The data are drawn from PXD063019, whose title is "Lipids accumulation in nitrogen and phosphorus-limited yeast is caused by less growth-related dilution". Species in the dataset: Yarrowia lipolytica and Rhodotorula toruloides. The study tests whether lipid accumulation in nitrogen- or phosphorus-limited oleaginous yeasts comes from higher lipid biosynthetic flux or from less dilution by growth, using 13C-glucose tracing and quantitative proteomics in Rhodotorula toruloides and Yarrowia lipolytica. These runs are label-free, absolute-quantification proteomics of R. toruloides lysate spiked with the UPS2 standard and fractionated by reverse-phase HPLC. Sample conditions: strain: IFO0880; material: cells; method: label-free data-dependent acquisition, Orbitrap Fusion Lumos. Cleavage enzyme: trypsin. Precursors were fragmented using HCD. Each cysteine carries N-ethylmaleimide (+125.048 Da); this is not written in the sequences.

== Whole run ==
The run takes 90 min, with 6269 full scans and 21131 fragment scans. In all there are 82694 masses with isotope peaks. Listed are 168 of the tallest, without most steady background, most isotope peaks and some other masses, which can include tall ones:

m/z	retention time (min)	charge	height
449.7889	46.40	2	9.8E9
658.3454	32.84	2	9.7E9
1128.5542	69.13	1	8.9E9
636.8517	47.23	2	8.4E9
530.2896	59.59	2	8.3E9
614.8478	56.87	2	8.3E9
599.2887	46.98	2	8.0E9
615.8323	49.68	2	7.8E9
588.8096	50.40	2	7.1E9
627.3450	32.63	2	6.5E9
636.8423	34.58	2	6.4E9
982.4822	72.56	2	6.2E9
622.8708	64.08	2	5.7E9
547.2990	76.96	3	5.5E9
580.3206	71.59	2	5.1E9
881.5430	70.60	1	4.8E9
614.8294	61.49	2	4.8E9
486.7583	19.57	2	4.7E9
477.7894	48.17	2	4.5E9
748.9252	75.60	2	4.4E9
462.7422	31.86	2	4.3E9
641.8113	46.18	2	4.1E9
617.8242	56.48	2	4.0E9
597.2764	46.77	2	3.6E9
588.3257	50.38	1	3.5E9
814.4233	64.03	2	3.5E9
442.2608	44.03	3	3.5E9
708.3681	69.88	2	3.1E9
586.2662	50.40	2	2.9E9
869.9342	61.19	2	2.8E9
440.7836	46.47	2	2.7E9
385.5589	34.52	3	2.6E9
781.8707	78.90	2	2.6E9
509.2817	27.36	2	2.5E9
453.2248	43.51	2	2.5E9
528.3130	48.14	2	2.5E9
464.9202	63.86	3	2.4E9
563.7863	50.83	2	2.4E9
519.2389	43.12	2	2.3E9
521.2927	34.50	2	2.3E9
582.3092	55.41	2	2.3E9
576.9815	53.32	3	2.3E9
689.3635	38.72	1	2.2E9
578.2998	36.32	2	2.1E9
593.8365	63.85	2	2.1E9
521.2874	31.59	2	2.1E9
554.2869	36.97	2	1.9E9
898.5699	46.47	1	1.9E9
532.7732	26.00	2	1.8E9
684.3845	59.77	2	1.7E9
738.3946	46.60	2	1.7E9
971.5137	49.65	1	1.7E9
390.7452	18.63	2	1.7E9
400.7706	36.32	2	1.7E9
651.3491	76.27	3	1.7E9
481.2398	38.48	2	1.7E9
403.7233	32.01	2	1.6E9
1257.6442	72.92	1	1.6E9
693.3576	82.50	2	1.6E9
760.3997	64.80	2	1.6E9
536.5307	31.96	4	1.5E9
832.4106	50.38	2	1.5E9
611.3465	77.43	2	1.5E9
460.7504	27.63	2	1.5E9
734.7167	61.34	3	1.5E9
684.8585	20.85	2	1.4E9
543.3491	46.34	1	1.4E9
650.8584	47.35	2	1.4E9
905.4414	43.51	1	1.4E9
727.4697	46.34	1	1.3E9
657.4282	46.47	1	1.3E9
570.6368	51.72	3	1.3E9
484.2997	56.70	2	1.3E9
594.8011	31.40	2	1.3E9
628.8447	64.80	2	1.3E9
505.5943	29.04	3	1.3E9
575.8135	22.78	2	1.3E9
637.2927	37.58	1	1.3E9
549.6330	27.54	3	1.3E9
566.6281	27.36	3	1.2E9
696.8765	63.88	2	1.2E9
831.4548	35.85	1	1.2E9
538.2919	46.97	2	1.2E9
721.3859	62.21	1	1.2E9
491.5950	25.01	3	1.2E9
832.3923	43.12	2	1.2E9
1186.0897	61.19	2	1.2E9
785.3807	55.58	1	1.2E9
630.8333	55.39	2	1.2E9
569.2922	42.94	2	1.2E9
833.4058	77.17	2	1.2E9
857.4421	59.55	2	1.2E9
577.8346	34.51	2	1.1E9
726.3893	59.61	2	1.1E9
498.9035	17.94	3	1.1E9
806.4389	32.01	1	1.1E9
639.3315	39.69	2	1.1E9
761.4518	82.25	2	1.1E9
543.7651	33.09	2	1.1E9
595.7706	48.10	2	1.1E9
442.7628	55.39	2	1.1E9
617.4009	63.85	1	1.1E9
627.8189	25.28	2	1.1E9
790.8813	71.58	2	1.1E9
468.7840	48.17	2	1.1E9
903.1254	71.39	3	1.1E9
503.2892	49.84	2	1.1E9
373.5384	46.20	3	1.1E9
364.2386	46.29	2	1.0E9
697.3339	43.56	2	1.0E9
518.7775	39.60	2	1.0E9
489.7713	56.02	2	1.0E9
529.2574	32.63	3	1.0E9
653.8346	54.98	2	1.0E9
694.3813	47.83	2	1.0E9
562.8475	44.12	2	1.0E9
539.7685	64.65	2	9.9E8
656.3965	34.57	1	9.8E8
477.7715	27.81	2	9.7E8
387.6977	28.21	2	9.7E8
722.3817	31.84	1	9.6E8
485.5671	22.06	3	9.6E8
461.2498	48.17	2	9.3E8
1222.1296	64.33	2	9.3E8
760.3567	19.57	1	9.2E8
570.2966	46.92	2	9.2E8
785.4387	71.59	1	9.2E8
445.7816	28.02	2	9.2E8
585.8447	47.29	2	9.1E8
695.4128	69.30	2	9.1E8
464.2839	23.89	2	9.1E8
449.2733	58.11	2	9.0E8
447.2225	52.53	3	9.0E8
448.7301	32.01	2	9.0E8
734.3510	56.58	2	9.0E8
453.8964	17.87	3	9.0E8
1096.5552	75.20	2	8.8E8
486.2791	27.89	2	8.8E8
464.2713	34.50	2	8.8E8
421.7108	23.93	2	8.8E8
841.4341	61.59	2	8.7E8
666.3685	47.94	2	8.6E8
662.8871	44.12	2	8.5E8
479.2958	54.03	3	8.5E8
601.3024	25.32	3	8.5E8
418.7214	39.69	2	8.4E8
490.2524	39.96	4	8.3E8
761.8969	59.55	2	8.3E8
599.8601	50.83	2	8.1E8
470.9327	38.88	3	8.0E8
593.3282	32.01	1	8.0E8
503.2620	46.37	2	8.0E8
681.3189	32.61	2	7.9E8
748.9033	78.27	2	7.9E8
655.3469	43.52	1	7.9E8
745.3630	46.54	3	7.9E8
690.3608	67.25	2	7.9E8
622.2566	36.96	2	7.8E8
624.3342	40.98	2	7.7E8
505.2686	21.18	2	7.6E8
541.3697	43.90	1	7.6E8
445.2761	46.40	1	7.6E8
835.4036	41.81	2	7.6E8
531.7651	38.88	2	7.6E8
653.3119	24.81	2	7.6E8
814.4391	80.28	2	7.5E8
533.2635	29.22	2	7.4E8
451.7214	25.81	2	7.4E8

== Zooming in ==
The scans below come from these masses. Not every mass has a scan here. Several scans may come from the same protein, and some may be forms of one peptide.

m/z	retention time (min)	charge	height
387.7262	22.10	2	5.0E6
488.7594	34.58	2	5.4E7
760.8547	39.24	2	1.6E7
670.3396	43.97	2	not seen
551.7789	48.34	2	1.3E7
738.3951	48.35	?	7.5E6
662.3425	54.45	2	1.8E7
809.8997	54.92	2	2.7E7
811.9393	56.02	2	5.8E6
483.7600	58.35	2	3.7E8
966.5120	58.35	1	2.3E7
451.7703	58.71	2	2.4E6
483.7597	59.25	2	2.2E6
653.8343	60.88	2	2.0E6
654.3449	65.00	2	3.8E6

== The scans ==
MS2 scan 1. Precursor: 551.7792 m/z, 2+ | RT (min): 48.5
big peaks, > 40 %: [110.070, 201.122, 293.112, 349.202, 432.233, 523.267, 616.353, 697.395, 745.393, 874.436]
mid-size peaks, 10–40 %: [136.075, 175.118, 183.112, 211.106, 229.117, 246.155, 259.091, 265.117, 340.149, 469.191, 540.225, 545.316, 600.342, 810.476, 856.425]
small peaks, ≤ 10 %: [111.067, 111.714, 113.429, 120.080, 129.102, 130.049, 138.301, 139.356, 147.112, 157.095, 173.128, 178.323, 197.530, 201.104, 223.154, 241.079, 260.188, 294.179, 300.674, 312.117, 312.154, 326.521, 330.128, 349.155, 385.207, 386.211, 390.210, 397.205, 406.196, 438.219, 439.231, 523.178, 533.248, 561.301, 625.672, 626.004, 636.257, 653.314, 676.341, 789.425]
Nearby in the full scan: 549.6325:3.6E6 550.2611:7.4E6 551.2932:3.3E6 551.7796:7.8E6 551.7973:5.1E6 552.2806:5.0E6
Peptide candidates:
1. EVEEAIWAR (very strong)
Explained peaks: 874.436 = y7 | 432.233 = y3 | 201.122 = a2 | 616.353 = y5 | 745.393 = y6 | 545.316 = y4 | 246.155 = y2 | 211.106 = b2-18 | 469.191 = b4-18 | 259.091 = int(EE) | 229.117 = b2 | 856.425 = y7-18 | 340.149 = b3-18 | 175.118 = y1 | 540.225 = b5-18 | 241.079 = int(EE-18) | 330.128 = int(EEA) | 312.117 = int(EEA-18) | 653.314 = b6-18

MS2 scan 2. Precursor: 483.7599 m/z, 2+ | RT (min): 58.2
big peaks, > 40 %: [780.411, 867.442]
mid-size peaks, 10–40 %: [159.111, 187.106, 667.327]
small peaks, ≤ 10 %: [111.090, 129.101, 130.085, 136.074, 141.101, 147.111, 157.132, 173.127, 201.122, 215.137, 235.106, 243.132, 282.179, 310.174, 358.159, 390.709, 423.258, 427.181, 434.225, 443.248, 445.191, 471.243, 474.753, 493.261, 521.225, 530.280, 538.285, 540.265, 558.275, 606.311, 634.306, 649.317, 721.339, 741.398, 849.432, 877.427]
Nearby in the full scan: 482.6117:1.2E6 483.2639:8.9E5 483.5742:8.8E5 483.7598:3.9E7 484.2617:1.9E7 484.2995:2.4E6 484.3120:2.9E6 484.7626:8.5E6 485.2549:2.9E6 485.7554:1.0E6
Peptide candidates:
1. VSLEDLYK (very strong)
Explained peaks: 867.442 = y7 | 780.411 = y6 | 667.327 = y5 | 159.111 = a2 | 187.106 = b2 | 538.285 = y4 | 310.174 = y2 | 849.432 = y7-18 | 423.258 = y3 | 390.709 = y6(2+) | 358.159 = int(LED) | 173.127 = int(SL-28) | 282.179 = b3-18 | 147.111 = y1 | 445.191 = int(SLED) | 649.317 = y5-18 | 201.122 = int(SL) | 474.753 = precursor-18(2+) | 471.243 = int(LEDL) | 243.132 = int(LE) | 434.225 = y7(2+) | 129.101 = y1-18 | 130.085 = y1-17 | 215.137 = int(LE-28) | 136.074 = Y immonium | 521.225 = int(EDLY)

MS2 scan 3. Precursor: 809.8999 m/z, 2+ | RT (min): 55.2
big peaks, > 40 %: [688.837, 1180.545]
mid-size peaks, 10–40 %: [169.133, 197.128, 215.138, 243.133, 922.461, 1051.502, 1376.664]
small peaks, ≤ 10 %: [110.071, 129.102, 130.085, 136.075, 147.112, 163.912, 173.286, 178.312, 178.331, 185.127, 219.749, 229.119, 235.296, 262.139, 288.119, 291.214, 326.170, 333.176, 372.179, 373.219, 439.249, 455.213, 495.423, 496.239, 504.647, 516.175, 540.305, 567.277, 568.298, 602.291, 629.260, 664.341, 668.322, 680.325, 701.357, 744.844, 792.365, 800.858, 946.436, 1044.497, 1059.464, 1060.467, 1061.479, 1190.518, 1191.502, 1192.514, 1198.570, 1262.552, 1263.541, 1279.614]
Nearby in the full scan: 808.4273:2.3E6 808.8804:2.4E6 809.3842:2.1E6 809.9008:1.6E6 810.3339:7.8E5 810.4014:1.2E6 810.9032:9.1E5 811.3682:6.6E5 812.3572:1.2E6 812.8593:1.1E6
Peptide candidates:
1. LEPVEEINQAYADK (very strong)
Explained peaks: 688.837 = y12(2+) | 1180.545 = y10 | 1376.664 = y12 | 169.133 = int(PV-28) | 215.138 = a2 | 243.133 = b2 | 197.128 = int(PV) | 1051.502 = y9 | 922.461 = y8 | 1279.614 = y11 | 455.213 = int(EPVE) | 326.170 = int(EPV) | 496.239 = y4 | 333.176 = y3 | 262.139 = y2 | 147.112 = y1 | 568.298 = b5 | 680.325 = y12-17(2+) | 372.179 = int(EEI) | 540.305 = a5 | 567.277 = y5 | 136.075 = Y immonium | 439.249 = b4 | 744.844 = y13-17(2+) | 229.119 = int(VE) | 129.102 = y1-18 | 130.085 = y1-17

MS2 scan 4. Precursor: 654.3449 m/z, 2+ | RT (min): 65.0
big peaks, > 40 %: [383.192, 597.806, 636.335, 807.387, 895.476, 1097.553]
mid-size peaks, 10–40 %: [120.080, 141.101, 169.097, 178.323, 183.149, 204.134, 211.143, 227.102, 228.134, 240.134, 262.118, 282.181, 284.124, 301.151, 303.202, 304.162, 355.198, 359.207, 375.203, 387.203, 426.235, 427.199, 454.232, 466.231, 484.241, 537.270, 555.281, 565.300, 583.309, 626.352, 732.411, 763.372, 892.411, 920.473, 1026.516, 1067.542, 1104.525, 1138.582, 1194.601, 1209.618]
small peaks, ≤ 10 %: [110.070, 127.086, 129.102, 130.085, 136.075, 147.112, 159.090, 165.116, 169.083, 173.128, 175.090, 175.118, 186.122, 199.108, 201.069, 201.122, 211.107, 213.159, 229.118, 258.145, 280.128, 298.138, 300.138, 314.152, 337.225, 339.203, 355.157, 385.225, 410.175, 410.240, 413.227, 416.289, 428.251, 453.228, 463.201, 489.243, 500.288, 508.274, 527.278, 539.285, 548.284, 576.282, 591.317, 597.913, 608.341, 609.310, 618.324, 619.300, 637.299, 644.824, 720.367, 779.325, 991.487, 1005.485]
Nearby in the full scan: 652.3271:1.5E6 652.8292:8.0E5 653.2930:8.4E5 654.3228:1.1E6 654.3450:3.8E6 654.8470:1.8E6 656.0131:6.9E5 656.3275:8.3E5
Peptide candidates:
1. LPAMYGQMLVGK (very strong)
Explained peaks: 597.806 = y11(2+) | 1097.553 = y10 | 895.476 = y8 | 1026.516 = y9 | 732.411 = y7 | 204.134 = y2 | 282.181 = b3 | 211.143 = b2 | 1194.601 = y11 | 892.411 = b8 | 183.149 = a2 | 303.202 = y3 | 129.102 = y1-18 | 385.225 = a4 | 1005.485 = b9 | 147.112 = y1 | 136.075 = Y immonium | 416.289 = y4 | 463.201 = int(PAMY) | 300.138 = int(PAM) | 413.227 = b4 | 576.282 = b5 | 186.122 = y2-18 | 130.085 = y1-17

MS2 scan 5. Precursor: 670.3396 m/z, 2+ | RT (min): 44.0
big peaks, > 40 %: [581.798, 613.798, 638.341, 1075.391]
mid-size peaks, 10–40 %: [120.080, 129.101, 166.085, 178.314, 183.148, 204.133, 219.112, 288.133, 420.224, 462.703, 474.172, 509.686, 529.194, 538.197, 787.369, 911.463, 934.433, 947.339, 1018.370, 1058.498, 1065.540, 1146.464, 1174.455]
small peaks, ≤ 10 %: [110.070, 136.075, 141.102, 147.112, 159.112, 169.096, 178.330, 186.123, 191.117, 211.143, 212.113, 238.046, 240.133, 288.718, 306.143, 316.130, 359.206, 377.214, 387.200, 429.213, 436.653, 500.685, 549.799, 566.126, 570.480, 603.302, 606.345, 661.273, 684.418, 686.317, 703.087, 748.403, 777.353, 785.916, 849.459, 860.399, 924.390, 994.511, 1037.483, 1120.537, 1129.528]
Against scan 4, the neutral mass is about 31.99 Da heavier. The peaks in common include that scan's b2, y1 and y2. Moved by the same mass, divided by the ion's charge: scan 4's b8 to 924.390, b9 to 1037.483, y9 to 1058.498, y10 to 1129.528, y11(2+) to 613.798.
Peptide candidates:
1. LPAM(ox)YGQM(ox)LVGK (very strong)
Explained peaks: 638.341 = precursor-64(2+) | 613.798 = y11(2+) | 581.798 = y11-64(2+) | 204.133 = y2 | 911.463 = y8 | 129.101 = y1-18 | 1065.540 = y10-64 | 183.148 = a2 | 1058.498 = y9 | 211.143 = b2 | 748.403 = y7 | 924.390 = b8 | 1129.528 = y10 | 429.213 = b4 | 316.130 = int(PAM(ox)) | 1037.483 = b9 | 136.075 = Y immonium | 147.112 = y1 | 777.353 = b7 | 186.123 = y2-18

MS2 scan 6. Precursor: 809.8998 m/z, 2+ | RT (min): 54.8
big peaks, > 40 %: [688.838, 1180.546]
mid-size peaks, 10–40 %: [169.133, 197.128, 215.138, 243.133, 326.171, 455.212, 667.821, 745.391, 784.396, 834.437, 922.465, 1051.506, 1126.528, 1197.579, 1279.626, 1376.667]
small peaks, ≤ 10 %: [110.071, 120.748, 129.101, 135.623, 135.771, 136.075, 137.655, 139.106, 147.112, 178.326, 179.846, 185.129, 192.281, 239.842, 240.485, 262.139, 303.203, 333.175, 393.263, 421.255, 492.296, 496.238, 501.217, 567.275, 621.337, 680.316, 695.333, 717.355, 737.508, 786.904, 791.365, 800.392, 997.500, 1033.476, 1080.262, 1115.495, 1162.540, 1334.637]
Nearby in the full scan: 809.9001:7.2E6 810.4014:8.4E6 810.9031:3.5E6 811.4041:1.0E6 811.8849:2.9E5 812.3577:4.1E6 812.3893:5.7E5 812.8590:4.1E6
Same precursor as scan 3 and at about the same time. Shared peaks include that scan's y3, y4, y5, y8, y9, y10, y12 and y12(2+).
Peptide candidates:
1. LEPVEEINQAYADK (very strong)
Explained peaks: 688.838 = y12(2+) | 1180.546 = y10 | 1376.667 = y12 | 169.133 = int(PV-28) | 1051.506 = y9 | 197.128 = int(PV) | 922.465 = y8 | 215.138 = a2 | 243.133 = b2 | 455.212 = int(EPVE) | 326.171 = int(EPV) | 147.112 = y1 | 567.275 = y5 | 496.238 = y4 | 333.175 = y3 | 136.075 = Y immonium | 1162.540 = y10-18 | 695.333 = y6 | 262.139 = y2 | 791.365 = y7-18 | 129.101 = y1-18 | 680.316 = y12-17(2+)
Likely interfering peptide: LAVHAEYPFTADGVK (2+, m/z 809.42): 185.129 = b2 | 303.203 = y3 | 421.255 = b4 | 621.337 = b6 | 784.396 = b7 | 834.437 = y8 | 997.500 = y9 | 1197.579 = y11 | 1334.637 = y12

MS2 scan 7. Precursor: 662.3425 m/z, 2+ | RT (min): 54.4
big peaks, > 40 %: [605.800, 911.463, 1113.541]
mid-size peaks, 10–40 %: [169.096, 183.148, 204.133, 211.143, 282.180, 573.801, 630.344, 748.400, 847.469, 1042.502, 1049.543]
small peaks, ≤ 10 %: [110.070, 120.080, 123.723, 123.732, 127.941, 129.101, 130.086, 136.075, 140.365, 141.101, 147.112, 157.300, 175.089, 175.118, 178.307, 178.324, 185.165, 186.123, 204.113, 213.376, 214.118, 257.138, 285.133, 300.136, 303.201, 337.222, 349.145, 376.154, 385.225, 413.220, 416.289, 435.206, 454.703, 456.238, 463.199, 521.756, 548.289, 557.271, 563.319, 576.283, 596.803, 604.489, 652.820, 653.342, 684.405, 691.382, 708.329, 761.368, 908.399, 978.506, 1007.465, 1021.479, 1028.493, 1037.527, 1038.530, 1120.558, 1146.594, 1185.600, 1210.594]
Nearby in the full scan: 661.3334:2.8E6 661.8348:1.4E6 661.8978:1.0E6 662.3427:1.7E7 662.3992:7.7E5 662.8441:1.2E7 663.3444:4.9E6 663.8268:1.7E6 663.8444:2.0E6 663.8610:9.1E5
Compared with scan 5, this peptide measures about 15.99 Da lighter. Shared peaks include scan 5's b2, y1, y2, y7 and y8. Shifted by that mass: that scan's b4 to 413.220, b7 to 761.368, b8 to 908.399, b9 to 1021.479, y9 to 1042.502.
Peptide candidates:
1. LPAMYGQM(ox)LVGK (very strong)
Explained peaks: 605.800 = y11(2+) | 911.463 = y8 | 1113.541 = y10 | 748.400 = y7 | 630.344 = precursor-64(2+) | 1042.502 = y9 | 204.133 = y2 | 282.180 = b3 | 573.801 = y11-64(2+) | 169.096 = int(PA) | 211.143 = b2 | 183.148 = a2 | 1049.543 = y10-64 | 847.469 = y8-64 | 300.136 = int(PAM) | 978.506 = y9-64 | 413.220 = b4 | 1120.558 = b10 | 303.201 = y3 | 908.399 = b8 | 684.405 = y7-64 | 1021.479 = b9 | 1210.594 = y11 | 385.225 = a4 | 548.289 = a5 | 141.101 = int(PA-28) | 576.283 = b5 | 463.199 = int(PAMY) | 147.112 = y1 | 129.101 = y1-18 | 186.123 = y2-18 | 563.319 = y5 | 691.382 = y6 | 557.271 = y10(2+) | 136.075 = Y immonium | 653.342 = precursor-18(2+) | 130.086 = y1-17 | 521.756 = y9(2+) | 456.238 = y8(2+) | 1146.594 = y11-64 | 761.368 = b7 | 416.289 = y4

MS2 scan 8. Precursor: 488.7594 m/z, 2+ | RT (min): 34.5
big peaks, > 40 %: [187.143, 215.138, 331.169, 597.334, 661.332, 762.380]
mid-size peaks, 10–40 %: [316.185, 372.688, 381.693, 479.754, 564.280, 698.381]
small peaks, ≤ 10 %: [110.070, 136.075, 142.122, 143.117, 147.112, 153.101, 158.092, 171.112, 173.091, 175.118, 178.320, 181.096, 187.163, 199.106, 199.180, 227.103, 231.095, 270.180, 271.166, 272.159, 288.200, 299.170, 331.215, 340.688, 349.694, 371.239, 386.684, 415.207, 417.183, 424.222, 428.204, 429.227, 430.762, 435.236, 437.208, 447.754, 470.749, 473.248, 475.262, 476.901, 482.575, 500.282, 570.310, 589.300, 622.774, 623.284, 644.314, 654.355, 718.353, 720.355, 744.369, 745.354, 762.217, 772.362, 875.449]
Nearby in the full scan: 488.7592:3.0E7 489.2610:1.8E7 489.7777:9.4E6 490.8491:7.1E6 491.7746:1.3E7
Peptide candidates:
1. TLTPEM(ox)IR (very strong)
Explained peaks: 187.143 = a2 | 661.332 = y5 | 762.380 = y6 | 215.138 = b2 | 331.169 = y5(2+) | 597.334 = y5-64 | 698.381 = y6-64 | 381.693 = y6(2+) | 372.688 = y6-18(2+) | 479.754 = precursor-18(2+) | 316.185 = b3 | 564.280 = y4 | 175.118 = y1 | 299.170 = y5-64(2+) | 435.236 = y3 | 429.227 = y7-18(2+) | 349.694 = y6-64(2+) | 171.112 = int(TP-28) | 371.239 = y3-64 | 288.200 = y2 | 500.282 = y4-64 | 199.106 = int(TP) | 181.096 = int(TP-18) | 227.103 = int(PE) | 744.369 = y6-18 | 745.354 = y6-17 | 158.092 = y1-17

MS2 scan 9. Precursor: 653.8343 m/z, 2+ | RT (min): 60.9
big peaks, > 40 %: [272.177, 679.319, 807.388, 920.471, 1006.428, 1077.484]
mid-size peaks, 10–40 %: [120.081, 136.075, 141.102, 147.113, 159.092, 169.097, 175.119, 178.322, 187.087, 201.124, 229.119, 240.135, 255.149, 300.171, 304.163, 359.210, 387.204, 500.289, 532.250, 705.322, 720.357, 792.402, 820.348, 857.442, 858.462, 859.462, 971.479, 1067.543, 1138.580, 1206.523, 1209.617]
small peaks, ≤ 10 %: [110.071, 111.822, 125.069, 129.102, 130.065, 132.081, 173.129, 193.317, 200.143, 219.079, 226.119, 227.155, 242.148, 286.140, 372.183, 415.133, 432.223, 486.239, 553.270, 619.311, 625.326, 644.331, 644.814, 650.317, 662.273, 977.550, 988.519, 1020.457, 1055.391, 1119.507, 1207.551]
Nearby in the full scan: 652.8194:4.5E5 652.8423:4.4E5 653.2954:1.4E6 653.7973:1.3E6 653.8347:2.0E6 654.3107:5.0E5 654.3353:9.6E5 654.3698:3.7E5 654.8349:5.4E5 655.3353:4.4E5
Peptide candidates: not identified

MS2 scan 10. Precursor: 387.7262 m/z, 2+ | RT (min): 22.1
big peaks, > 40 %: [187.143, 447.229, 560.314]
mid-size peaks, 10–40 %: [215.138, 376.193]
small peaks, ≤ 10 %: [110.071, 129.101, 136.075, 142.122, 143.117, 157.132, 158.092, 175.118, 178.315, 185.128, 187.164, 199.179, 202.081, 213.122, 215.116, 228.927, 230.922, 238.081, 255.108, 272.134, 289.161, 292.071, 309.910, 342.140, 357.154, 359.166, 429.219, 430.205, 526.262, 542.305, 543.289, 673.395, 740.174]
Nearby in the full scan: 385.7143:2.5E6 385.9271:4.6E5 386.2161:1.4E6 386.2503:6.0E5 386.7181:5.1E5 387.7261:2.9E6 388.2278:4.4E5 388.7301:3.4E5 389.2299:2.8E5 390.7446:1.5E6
Peptide candidates:
1. TLIASNR (very strong)
Explained peaks: 187.143 = a2 | 560.314 = y5 | 447.229 = y4 | 215.138 = b2 | 376.193 = y3 | 175.118 = y1 | 272.134 = y2-17 | 359.166 = y3-17 | 430.205 = y4-17 | 157.132 = int(IA-28) | 158.092 = y1-17 | 185.128 = int(IA) | 673.395 = y6 | 543.289 = y5-17 | 542.305 = y5-18 | 429.219 = y4-18 | 202.081 = int(SN) | 215.116 = y4-18(2+) | 289.161 = y2

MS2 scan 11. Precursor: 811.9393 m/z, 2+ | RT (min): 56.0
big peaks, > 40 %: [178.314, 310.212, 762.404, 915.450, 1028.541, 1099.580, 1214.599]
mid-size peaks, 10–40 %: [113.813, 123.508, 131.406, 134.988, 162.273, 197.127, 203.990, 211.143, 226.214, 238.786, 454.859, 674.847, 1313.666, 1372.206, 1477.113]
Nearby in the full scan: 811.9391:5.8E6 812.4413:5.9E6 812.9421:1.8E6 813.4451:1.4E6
Peptide candidates:
1. VPLVDALSGPAGGGSPTK (strong)
Explained peaks: 1214.599 = y14 | 310.212 = b3 | 1099.580 = y13 | 762.404 = y17(2+) | 915.450 = y11 | 1028.541 = y12 | 211.143 = int(PL) | 1313.666 = y15 | 197.127 = b2

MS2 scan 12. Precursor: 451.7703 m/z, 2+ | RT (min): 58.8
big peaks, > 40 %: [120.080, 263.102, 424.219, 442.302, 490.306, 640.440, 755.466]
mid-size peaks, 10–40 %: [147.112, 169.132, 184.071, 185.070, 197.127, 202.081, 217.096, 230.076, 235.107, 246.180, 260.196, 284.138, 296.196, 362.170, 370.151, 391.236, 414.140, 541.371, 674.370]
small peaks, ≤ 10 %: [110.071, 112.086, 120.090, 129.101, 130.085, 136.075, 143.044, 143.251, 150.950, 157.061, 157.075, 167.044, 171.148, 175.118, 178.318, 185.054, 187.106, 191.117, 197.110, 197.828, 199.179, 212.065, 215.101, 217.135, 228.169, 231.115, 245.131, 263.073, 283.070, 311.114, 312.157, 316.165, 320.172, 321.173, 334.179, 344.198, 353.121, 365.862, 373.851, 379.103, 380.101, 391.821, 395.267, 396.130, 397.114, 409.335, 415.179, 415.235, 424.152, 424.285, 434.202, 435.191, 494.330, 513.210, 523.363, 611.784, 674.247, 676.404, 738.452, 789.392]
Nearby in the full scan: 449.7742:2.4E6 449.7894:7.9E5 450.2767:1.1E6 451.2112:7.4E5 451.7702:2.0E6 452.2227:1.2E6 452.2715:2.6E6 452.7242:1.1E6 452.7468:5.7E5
Peptide candidates:
1. FDVVPVVK (very strong)
Explained peaks: 120.080 = F immonium | 442.302 = y4 | 640.440 = y6 | 755.466 = y7 | 263.102 = b2 | 235.107 = a2 | 541.371 = y5 | 147.112 = y1 | 296.196 = int(VVP) | 197.127 = int(VP) | 246.180 = y2 | 362.170 = b3 | 169.132 = int(VP-28) | 129.101 = y1-18 | 130.085 = y1-17 | 395.267 = int(VVPV) | 187.106 = int(DV-28) | 228.169 = y2-18 | 334.179 = a3 | 215.101 = int(DV)

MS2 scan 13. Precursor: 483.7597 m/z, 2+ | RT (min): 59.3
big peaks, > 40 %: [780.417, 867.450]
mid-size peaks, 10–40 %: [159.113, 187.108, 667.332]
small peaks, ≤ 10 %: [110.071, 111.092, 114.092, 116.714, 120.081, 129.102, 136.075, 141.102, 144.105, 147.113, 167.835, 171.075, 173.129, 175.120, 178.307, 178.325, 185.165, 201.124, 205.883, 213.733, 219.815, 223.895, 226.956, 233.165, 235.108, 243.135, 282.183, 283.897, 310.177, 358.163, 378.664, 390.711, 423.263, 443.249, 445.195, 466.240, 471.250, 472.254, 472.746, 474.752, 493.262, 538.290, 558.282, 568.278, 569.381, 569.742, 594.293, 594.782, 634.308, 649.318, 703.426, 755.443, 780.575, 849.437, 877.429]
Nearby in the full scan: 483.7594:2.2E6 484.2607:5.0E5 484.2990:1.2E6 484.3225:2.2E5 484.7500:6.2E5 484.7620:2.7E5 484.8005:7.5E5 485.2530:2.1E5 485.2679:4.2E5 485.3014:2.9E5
The same precursor as scan 2. Shared peaks include that scan's y1, y2, y3, y4, y5, y6, y6(2+) and y7.
Peptide candidates:
1. VSLEDLYK (very strong)
Explained peaks: 867.450 = y7 | 780.417 = y6 | 187.108 = b2 | 159.113 = a2 | 667.332 = y5 | 538.290 = y4 | 310.177 = y2 | 849.437 = y7-18 | 423.263 = y3 | 147.113 = y1 | 282.183 = b3-18 | 358.163 = int(LED) | 173.129 = int(SL-28) | 201.124 = int(SL) | 136.075 = Y immonium | 390.711 = y6(2+) | 649.318 = y5-18 | 243.135 = int(LE) | 445.195 = int(SLED) | 471.250 = int(LEDL) | 129.102 = y1-18

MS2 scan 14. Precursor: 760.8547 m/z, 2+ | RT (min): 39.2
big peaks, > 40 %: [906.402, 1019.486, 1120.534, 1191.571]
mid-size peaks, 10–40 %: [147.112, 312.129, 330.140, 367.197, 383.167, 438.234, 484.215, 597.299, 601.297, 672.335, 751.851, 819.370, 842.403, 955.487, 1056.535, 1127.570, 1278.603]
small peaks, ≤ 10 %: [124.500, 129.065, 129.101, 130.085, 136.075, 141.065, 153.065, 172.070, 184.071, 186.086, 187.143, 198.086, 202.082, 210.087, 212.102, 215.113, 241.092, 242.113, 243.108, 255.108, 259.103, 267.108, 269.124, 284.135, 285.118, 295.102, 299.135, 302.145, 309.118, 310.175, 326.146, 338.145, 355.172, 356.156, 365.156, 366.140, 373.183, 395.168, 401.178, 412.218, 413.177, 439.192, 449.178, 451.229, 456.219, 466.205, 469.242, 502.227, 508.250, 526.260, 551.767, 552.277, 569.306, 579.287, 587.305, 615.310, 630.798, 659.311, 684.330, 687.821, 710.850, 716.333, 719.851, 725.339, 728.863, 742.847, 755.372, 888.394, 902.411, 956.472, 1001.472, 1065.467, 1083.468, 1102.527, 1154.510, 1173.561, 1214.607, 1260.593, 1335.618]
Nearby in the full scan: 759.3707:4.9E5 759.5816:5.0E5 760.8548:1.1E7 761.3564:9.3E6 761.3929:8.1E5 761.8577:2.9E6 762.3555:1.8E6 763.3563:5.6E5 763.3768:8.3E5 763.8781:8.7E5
Peptide candidates:
1. AGGGSATLSM(ox)AYAGYK (very strong)
Explained peaks: 906.402 = y8 | 1120.534 = y10 | 1019.486 = y9 | 1191.571 = y11 | 842.403 = y8-64 | 1056.535 = y10-64 | 438.234 = y4 | 367.197 = y3 | 751.851 = precursor-18(2+) | 955.487 = y9-64 | 383.167 = b6-18 | 484.215 = b7-18 | 819.370 = y7 | 601.297 = y5 | 672.335 = y6 | 597.299 = b8-18 | 312.129 = b5-18 | 330.140 = b5 | 1127.570 = y11-64 | 1278.603 = y12 | 147.112 = y1 | 502.227 = b7 | 401.178 = b6 | 755.372 = y7-64 | 243.108 = b4 | 687.821 = y14-18(2+) | 373.183 = a6 | 716.333 = y15-18(2+) | 310.175 = y2 | 615.310 = b8 | 1214.607 = y12-64 | 215.113 = a4 | 1102.527 = y10-18 | 136.075 = Y immonium | 659.311 = y13-18(2+) | 684.330 = b9-18 | 1173.561 = y11-18 | 130.085 = y1-17 | 630.798 = y12-18(2+) | 129.065 = b2 | 129.101 = y1-18 | 259.103 = int(GGGS) | 1001.472 = y9-18 | 186.086 = b3 | 551.767 = y10-18(2+) | 302.145 = a5 | 1065.467 = b12-18 | 1260.593 = y12-18 | 888.394 = y8-18 | 1335.618 = y13 | 172.070 = int(GGG) | 1154.510 = b13 | 202.082 = int(GGS) | 902.411 = b11-18 | 725.339 = y15(2+) | 1083.468 = b12 | 184.071 = int(GGS-18)

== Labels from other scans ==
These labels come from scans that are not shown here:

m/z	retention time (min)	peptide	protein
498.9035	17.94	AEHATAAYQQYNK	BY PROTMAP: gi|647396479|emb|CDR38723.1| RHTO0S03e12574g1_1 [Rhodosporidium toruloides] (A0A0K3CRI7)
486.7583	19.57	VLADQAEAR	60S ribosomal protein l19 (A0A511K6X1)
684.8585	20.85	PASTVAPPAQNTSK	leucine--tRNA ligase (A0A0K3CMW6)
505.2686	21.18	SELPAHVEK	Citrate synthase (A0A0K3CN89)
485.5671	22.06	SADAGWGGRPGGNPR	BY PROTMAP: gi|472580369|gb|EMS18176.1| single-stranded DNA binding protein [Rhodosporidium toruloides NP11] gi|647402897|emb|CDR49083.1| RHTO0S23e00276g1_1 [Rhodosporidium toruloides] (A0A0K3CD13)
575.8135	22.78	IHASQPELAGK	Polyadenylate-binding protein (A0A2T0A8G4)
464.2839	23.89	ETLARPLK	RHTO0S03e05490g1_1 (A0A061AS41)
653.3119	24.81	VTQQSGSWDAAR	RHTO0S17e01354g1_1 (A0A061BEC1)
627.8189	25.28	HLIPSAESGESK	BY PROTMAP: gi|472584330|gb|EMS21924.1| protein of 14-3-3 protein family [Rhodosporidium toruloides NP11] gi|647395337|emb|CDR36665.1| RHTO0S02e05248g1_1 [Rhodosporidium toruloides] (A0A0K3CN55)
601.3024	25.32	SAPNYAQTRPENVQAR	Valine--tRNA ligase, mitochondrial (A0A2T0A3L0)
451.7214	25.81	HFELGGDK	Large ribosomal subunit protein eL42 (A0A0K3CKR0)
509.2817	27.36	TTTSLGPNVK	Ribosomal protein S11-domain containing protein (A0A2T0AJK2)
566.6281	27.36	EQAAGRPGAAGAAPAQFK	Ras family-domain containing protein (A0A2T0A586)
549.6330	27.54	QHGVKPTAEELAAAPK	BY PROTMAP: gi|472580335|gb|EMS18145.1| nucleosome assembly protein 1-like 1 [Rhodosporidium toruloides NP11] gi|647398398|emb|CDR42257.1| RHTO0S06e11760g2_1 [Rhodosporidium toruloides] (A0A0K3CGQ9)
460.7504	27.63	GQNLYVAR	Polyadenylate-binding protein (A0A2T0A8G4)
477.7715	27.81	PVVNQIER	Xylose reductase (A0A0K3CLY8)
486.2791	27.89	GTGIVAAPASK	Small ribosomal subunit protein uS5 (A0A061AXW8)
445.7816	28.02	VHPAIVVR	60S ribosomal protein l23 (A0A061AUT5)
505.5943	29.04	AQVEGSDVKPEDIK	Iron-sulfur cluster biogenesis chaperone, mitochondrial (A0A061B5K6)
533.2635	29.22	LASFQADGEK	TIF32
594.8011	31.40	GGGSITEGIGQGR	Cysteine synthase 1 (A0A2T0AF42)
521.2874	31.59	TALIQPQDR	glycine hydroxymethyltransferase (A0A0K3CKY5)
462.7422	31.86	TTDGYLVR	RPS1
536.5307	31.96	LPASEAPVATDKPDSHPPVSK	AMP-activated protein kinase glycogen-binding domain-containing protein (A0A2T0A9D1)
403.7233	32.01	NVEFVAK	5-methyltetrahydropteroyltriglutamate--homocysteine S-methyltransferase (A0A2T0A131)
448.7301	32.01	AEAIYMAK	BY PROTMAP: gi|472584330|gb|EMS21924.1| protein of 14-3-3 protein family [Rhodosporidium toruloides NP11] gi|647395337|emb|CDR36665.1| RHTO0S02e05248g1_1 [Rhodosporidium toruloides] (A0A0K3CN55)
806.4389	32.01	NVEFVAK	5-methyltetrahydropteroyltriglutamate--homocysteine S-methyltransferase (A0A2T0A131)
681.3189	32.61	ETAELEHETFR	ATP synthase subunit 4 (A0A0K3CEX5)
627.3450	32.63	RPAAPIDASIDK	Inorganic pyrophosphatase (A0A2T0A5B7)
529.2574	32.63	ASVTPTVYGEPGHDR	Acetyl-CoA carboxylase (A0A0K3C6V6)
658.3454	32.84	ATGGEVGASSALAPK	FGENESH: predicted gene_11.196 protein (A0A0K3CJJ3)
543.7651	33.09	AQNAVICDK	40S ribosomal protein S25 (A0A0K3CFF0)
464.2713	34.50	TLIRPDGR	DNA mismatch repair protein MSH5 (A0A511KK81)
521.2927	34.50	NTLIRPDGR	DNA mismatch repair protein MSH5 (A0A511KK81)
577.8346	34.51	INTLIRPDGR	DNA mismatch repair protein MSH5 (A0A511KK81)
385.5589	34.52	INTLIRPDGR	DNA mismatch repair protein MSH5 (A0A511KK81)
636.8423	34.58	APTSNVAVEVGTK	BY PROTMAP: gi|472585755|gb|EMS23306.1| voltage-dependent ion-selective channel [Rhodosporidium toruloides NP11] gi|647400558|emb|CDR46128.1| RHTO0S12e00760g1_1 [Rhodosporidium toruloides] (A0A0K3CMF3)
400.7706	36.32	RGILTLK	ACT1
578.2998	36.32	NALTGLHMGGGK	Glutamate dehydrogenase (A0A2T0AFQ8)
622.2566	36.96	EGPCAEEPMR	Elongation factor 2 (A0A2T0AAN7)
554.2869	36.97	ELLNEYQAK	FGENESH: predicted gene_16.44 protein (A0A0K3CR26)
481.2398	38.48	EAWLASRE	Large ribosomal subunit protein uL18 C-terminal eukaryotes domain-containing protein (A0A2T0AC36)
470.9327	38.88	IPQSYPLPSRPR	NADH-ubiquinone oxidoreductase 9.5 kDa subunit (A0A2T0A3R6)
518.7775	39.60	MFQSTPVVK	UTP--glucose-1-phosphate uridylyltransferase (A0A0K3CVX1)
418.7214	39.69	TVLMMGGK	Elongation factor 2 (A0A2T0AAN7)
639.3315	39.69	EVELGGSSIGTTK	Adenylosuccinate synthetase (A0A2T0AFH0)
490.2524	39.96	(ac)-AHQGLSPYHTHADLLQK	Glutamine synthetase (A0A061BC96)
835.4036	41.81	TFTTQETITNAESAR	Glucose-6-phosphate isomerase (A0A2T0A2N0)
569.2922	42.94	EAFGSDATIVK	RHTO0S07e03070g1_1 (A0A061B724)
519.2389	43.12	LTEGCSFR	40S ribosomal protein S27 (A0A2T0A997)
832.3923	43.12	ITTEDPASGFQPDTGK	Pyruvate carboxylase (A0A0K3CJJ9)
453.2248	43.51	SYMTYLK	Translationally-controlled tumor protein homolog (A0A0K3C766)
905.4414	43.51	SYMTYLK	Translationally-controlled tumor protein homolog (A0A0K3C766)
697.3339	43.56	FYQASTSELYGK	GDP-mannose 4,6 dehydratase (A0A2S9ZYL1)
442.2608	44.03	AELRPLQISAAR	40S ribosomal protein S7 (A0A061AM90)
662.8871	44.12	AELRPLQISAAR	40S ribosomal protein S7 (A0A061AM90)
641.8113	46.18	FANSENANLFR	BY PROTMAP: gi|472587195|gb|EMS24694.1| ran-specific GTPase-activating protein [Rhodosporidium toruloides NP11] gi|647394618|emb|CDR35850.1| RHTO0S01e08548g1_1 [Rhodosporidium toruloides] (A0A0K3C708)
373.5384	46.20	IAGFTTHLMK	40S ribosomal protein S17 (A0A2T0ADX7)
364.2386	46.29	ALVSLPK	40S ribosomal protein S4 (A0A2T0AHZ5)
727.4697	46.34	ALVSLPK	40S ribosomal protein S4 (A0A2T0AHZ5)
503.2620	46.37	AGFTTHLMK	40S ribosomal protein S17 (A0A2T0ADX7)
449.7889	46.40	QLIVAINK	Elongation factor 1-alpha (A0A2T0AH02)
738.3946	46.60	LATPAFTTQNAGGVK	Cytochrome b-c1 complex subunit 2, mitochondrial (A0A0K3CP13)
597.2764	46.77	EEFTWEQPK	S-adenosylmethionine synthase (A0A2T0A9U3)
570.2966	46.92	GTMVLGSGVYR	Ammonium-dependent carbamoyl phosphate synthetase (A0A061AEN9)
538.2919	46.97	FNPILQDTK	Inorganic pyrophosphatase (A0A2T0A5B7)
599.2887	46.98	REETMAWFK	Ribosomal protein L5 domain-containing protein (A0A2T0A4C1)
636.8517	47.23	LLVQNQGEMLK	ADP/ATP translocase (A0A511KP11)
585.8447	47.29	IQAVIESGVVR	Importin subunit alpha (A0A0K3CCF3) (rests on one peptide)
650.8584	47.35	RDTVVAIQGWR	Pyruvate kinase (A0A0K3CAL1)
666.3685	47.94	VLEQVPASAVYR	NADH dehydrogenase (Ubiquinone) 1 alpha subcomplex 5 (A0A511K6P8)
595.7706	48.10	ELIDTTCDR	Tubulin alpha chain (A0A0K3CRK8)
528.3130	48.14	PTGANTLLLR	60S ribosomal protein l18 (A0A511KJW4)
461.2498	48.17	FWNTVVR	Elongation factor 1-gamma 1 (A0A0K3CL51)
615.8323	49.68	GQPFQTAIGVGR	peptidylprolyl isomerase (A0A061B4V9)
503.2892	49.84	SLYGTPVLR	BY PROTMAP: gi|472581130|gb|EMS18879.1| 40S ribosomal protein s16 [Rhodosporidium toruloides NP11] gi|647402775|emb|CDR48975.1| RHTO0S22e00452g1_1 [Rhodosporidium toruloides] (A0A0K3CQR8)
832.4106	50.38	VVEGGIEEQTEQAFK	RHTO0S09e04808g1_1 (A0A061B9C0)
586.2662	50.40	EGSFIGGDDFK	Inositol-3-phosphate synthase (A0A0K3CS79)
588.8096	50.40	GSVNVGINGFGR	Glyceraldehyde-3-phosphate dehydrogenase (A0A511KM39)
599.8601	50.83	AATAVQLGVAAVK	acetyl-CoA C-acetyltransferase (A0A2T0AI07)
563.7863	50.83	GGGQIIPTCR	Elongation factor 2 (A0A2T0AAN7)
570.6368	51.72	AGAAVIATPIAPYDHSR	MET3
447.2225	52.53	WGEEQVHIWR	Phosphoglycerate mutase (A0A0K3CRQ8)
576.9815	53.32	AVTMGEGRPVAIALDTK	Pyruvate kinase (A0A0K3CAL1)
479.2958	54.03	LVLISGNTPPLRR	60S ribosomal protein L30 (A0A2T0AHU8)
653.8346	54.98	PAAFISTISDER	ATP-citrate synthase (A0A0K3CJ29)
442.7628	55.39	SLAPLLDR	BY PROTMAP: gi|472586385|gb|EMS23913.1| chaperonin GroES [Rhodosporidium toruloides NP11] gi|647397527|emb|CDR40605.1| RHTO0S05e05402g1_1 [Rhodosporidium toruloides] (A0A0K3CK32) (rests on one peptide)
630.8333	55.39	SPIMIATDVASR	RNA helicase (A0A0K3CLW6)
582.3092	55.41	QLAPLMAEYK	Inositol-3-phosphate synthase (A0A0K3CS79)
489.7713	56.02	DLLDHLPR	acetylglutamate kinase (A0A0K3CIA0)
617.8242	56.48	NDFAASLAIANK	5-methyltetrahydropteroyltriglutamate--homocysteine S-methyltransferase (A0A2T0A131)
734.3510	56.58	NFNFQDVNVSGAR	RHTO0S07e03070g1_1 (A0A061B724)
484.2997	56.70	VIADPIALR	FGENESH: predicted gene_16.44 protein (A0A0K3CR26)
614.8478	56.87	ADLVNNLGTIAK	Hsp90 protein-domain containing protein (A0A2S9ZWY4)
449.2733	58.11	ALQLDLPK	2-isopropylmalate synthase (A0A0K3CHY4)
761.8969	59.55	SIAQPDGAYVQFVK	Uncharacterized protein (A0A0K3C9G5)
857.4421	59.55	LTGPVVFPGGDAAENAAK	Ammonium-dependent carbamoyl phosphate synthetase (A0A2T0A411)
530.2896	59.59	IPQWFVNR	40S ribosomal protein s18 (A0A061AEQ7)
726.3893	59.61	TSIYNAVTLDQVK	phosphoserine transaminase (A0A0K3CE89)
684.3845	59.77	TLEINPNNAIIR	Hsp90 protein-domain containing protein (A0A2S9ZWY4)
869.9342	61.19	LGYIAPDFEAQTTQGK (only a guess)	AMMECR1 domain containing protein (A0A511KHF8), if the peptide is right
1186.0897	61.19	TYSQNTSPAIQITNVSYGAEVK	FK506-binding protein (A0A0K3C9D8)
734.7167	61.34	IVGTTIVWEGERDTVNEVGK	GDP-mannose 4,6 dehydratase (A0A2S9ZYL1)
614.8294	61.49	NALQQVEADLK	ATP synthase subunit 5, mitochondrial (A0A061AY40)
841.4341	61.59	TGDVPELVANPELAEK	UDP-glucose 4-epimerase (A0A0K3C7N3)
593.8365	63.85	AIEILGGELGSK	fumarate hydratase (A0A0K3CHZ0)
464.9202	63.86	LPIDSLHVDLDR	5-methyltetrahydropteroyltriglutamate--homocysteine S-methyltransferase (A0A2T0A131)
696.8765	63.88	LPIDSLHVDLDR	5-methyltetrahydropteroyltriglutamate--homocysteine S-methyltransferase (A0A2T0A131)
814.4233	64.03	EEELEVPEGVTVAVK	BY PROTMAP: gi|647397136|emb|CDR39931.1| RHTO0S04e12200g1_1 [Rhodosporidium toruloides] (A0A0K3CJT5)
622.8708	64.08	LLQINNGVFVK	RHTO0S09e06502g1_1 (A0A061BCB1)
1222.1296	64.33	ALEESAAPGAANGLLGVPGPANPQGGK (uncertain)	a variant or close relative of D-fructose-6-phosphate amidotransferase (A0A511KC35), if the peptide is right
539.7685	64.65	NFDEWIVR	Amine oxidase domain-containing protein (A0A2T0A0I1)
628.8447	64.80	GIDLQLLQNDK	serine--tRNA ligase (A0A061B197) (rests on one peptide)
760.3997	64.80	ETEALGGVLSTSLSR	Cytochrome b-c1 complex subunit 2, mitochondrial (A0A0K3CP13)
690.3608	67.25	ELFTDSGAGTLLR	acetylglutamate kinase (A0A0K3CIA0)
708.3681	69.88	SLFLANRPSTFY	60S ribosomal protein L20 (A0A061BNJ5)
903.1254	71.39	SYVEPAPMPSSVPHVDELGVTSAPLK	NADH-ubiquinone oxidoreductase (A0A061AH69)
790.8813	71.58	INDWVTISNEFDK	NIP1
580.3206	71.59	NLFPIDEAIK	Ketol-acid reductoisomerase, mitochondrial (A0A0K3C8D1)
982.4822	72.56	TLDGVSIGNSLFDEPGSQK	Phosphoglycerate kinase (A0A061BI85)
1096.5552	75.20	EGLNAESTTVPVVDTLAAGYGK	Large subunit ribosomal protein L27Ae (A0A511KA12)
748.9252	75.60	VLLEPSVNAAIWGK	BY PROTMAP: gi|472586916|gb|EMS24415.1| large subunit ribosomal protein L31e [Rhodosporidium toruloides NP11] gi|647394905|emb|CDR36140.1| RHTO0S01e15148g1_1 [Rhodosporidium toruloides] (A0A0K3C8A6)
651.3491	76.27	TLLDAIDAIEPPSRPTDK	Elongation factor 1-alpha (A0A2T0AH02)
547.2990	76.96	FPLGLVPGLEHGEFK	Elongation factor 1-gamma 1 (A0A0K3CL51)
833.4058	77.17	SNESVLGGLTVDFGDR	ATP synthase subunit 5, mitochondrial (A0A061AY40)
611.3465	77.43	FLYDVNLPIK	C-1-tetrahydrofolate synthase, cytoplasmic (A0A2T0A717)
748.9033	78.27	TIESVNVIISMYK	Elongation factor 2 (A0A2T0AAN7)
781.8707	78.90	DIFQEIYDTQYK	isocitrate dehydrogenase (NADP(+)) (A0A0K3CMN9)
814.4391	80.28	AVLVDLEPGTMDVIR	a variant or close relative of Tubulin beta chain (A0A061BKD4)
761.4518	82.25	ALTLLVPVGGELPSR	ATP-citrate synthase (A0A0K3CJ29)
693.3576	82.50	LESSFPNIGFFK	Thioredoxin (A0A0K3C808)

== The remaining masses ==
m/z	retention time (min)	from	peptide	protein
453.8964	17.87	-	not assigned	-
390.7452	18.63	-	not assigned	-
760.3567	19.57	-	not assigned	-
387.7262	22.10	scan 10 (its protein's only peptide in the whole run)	TLIASNR	Lactonase, 7-bladed beta-propeller-domain containing protein (A0A0K3CEF4) (rests on one peptide)
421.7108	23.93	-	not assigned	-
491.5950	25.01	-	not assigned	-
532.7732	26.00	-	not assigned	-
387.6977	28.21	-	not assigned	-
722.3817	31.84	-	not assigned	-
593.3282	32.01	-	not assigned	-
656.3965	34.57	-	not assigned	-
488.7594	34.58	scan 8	TLTPEM(ox)IR	BY PROTMAP: gi|342320884|gb|EGU12822.1| NADP-dependent alcohol dehydrogenase [Rhodotorula glutinis ATCC 204091] (A0A0K3CCX8)
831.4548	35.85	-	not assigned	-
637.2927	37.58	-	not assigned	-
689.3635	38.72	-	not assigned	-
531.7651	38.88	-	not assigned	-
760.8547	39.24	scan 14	AGGGSATLSM(ox)AYAGYK	malate dehydrogenase (A0A2S9ZZA5)
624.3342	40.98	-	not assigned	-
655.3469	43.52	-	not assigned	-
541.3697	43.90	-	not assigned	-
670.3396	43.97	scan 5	LPAM(ox)YGQM(ox)LVGK	BY PROTMAP: gi|342320884|gb|EGU12822.1| NADP-dependent alcohol dehydrogenase [Rhodotorula glutinis ATCC 204091] (A0A0K3CCX8)
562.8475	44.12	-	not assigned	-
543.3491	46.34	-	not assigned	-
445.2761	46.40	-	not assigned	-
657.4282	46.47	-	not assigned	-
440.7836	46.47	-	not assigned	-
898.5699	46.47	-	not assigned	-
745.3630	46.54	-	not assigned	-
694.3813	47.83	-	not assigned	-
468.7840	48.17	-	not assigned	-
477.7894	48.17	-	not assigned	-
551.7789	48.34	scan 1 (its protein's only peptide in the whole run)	EVEEAIWAR	SGT1 protein-domain containing protein (A0A0K3CDW5) (rests on one peptide)
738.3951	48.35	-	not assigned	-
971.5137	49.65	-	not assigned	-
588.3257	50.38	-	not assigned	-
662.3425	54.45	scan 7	LPAMYGQM(ox)LVGK	BY PROTMAP: gi|342320884|gb|EGU12822.1| NADP-dependent alcohol dehydrogenase [Rhodotorula glutinis ATCC 204091] (A0A0K3CCX8)
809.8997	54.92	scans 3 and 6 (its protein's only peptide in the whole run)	LEPVEEINQAYADK	G protein alpha subunit (A0A0K3CJE4) (rests on one peptide)
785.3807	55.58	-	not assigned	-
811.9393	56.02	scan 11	VPLVDALSGPAGGGSPTK	BY PROTMAP: gi|472583907|gb|EMS21523.1| DnaJ family protein [Rhodosporidium toruloides NP11] gi|647400456|emb|CDR45934.1| RHTO0S11e06458g1_1 [Rhodosporidium toruloides] (A0A0K3CV79)
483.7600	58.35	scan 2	VSLEDLYK	BY PROTMAP: gi|472583907|gb|EMS21523.1| DnaJ family protein [Rhodosporidium toruloides NP11] gi|647400456|emb|CDR45934.1| RHTO0S11e06458g1_1 [Rhodosporidium toruloides] (A0A0K3CV79)
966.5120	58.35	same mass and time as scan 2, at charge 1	VSLEDLYK	BY PROTMAP: gi|472583907|gb|EMS21523.1| DnaJ family protein [Rhodosporidium toruloides NP11] gi|647400456|emb|CDR45934.1| RHTO0S11e06458g1_1 [Rhodosporidium toruloides] (A0A0K3CV79)
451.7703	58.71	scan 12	FDVVPVVK	malate dehydrogenase (A0A2S9ZZA5)
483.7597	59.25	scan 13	VSLEDLYK	BY PROTMAP: gi|472583907|gb|EMS21523.1| DnaJ family protein [Rhodosporidium toruloides NP11] gi|647400456|emb|CDR45934.1| RHTO0S11e06458g1_1 [Rhodosporidium toruloides] (A0A0K3CV79)
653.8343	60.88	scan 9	not assigned	-
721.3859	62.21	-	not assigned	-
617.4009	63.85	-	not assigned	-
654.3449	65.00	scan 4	LPAMYGQMLVGK	BY PROTMAP: gi|342320884|gb|EGU12822.1| NADP-dependent alcohol dehydrogenase [Rhodotorula glutinis ATCC 204091] (A0A0K3CCX8)
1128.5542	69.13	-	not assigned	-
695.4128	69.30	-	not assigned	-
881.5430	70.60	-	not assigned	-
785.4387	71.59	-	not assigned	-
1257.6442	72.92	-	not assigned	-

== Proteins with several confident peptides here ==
- Scans 2, 11 and 13: 2 peptides of BY PROTMAP: gi|472583907|gb|EMS21523.1| DnaJ family protein [Rhodosporidium toruloides NP11] gi|647400456|emb|CDR45934.1| RHTO0S11e06458g1_1 [Rhodosporidium toruloides] (FGENESH: predicted gene_16.93, A0A0K3CV79). These scans cover residues 215-222 and 299-316 of its 392 residues.
- Scans 4, 5, 7 and 8: 2 peptides of BY PROTMAP: gi|342320884|gb|EGU12822.1| NADP-dependent alcohol dehydrogenase [Rhodotorula glutinis ATCC 204091] (FGENESH: predicted gene_5.169, A0A0K3CCX8). These scans cover residues 180-187 and 520-531 of its 590 residues.
- Scans 12 and 14: 2 peptides of malate dehydrogenase (AAT19DRAFT_10614, A0A2S9ZZA5). These scans cover residues 37-44 and 231-246 of its 338 residues.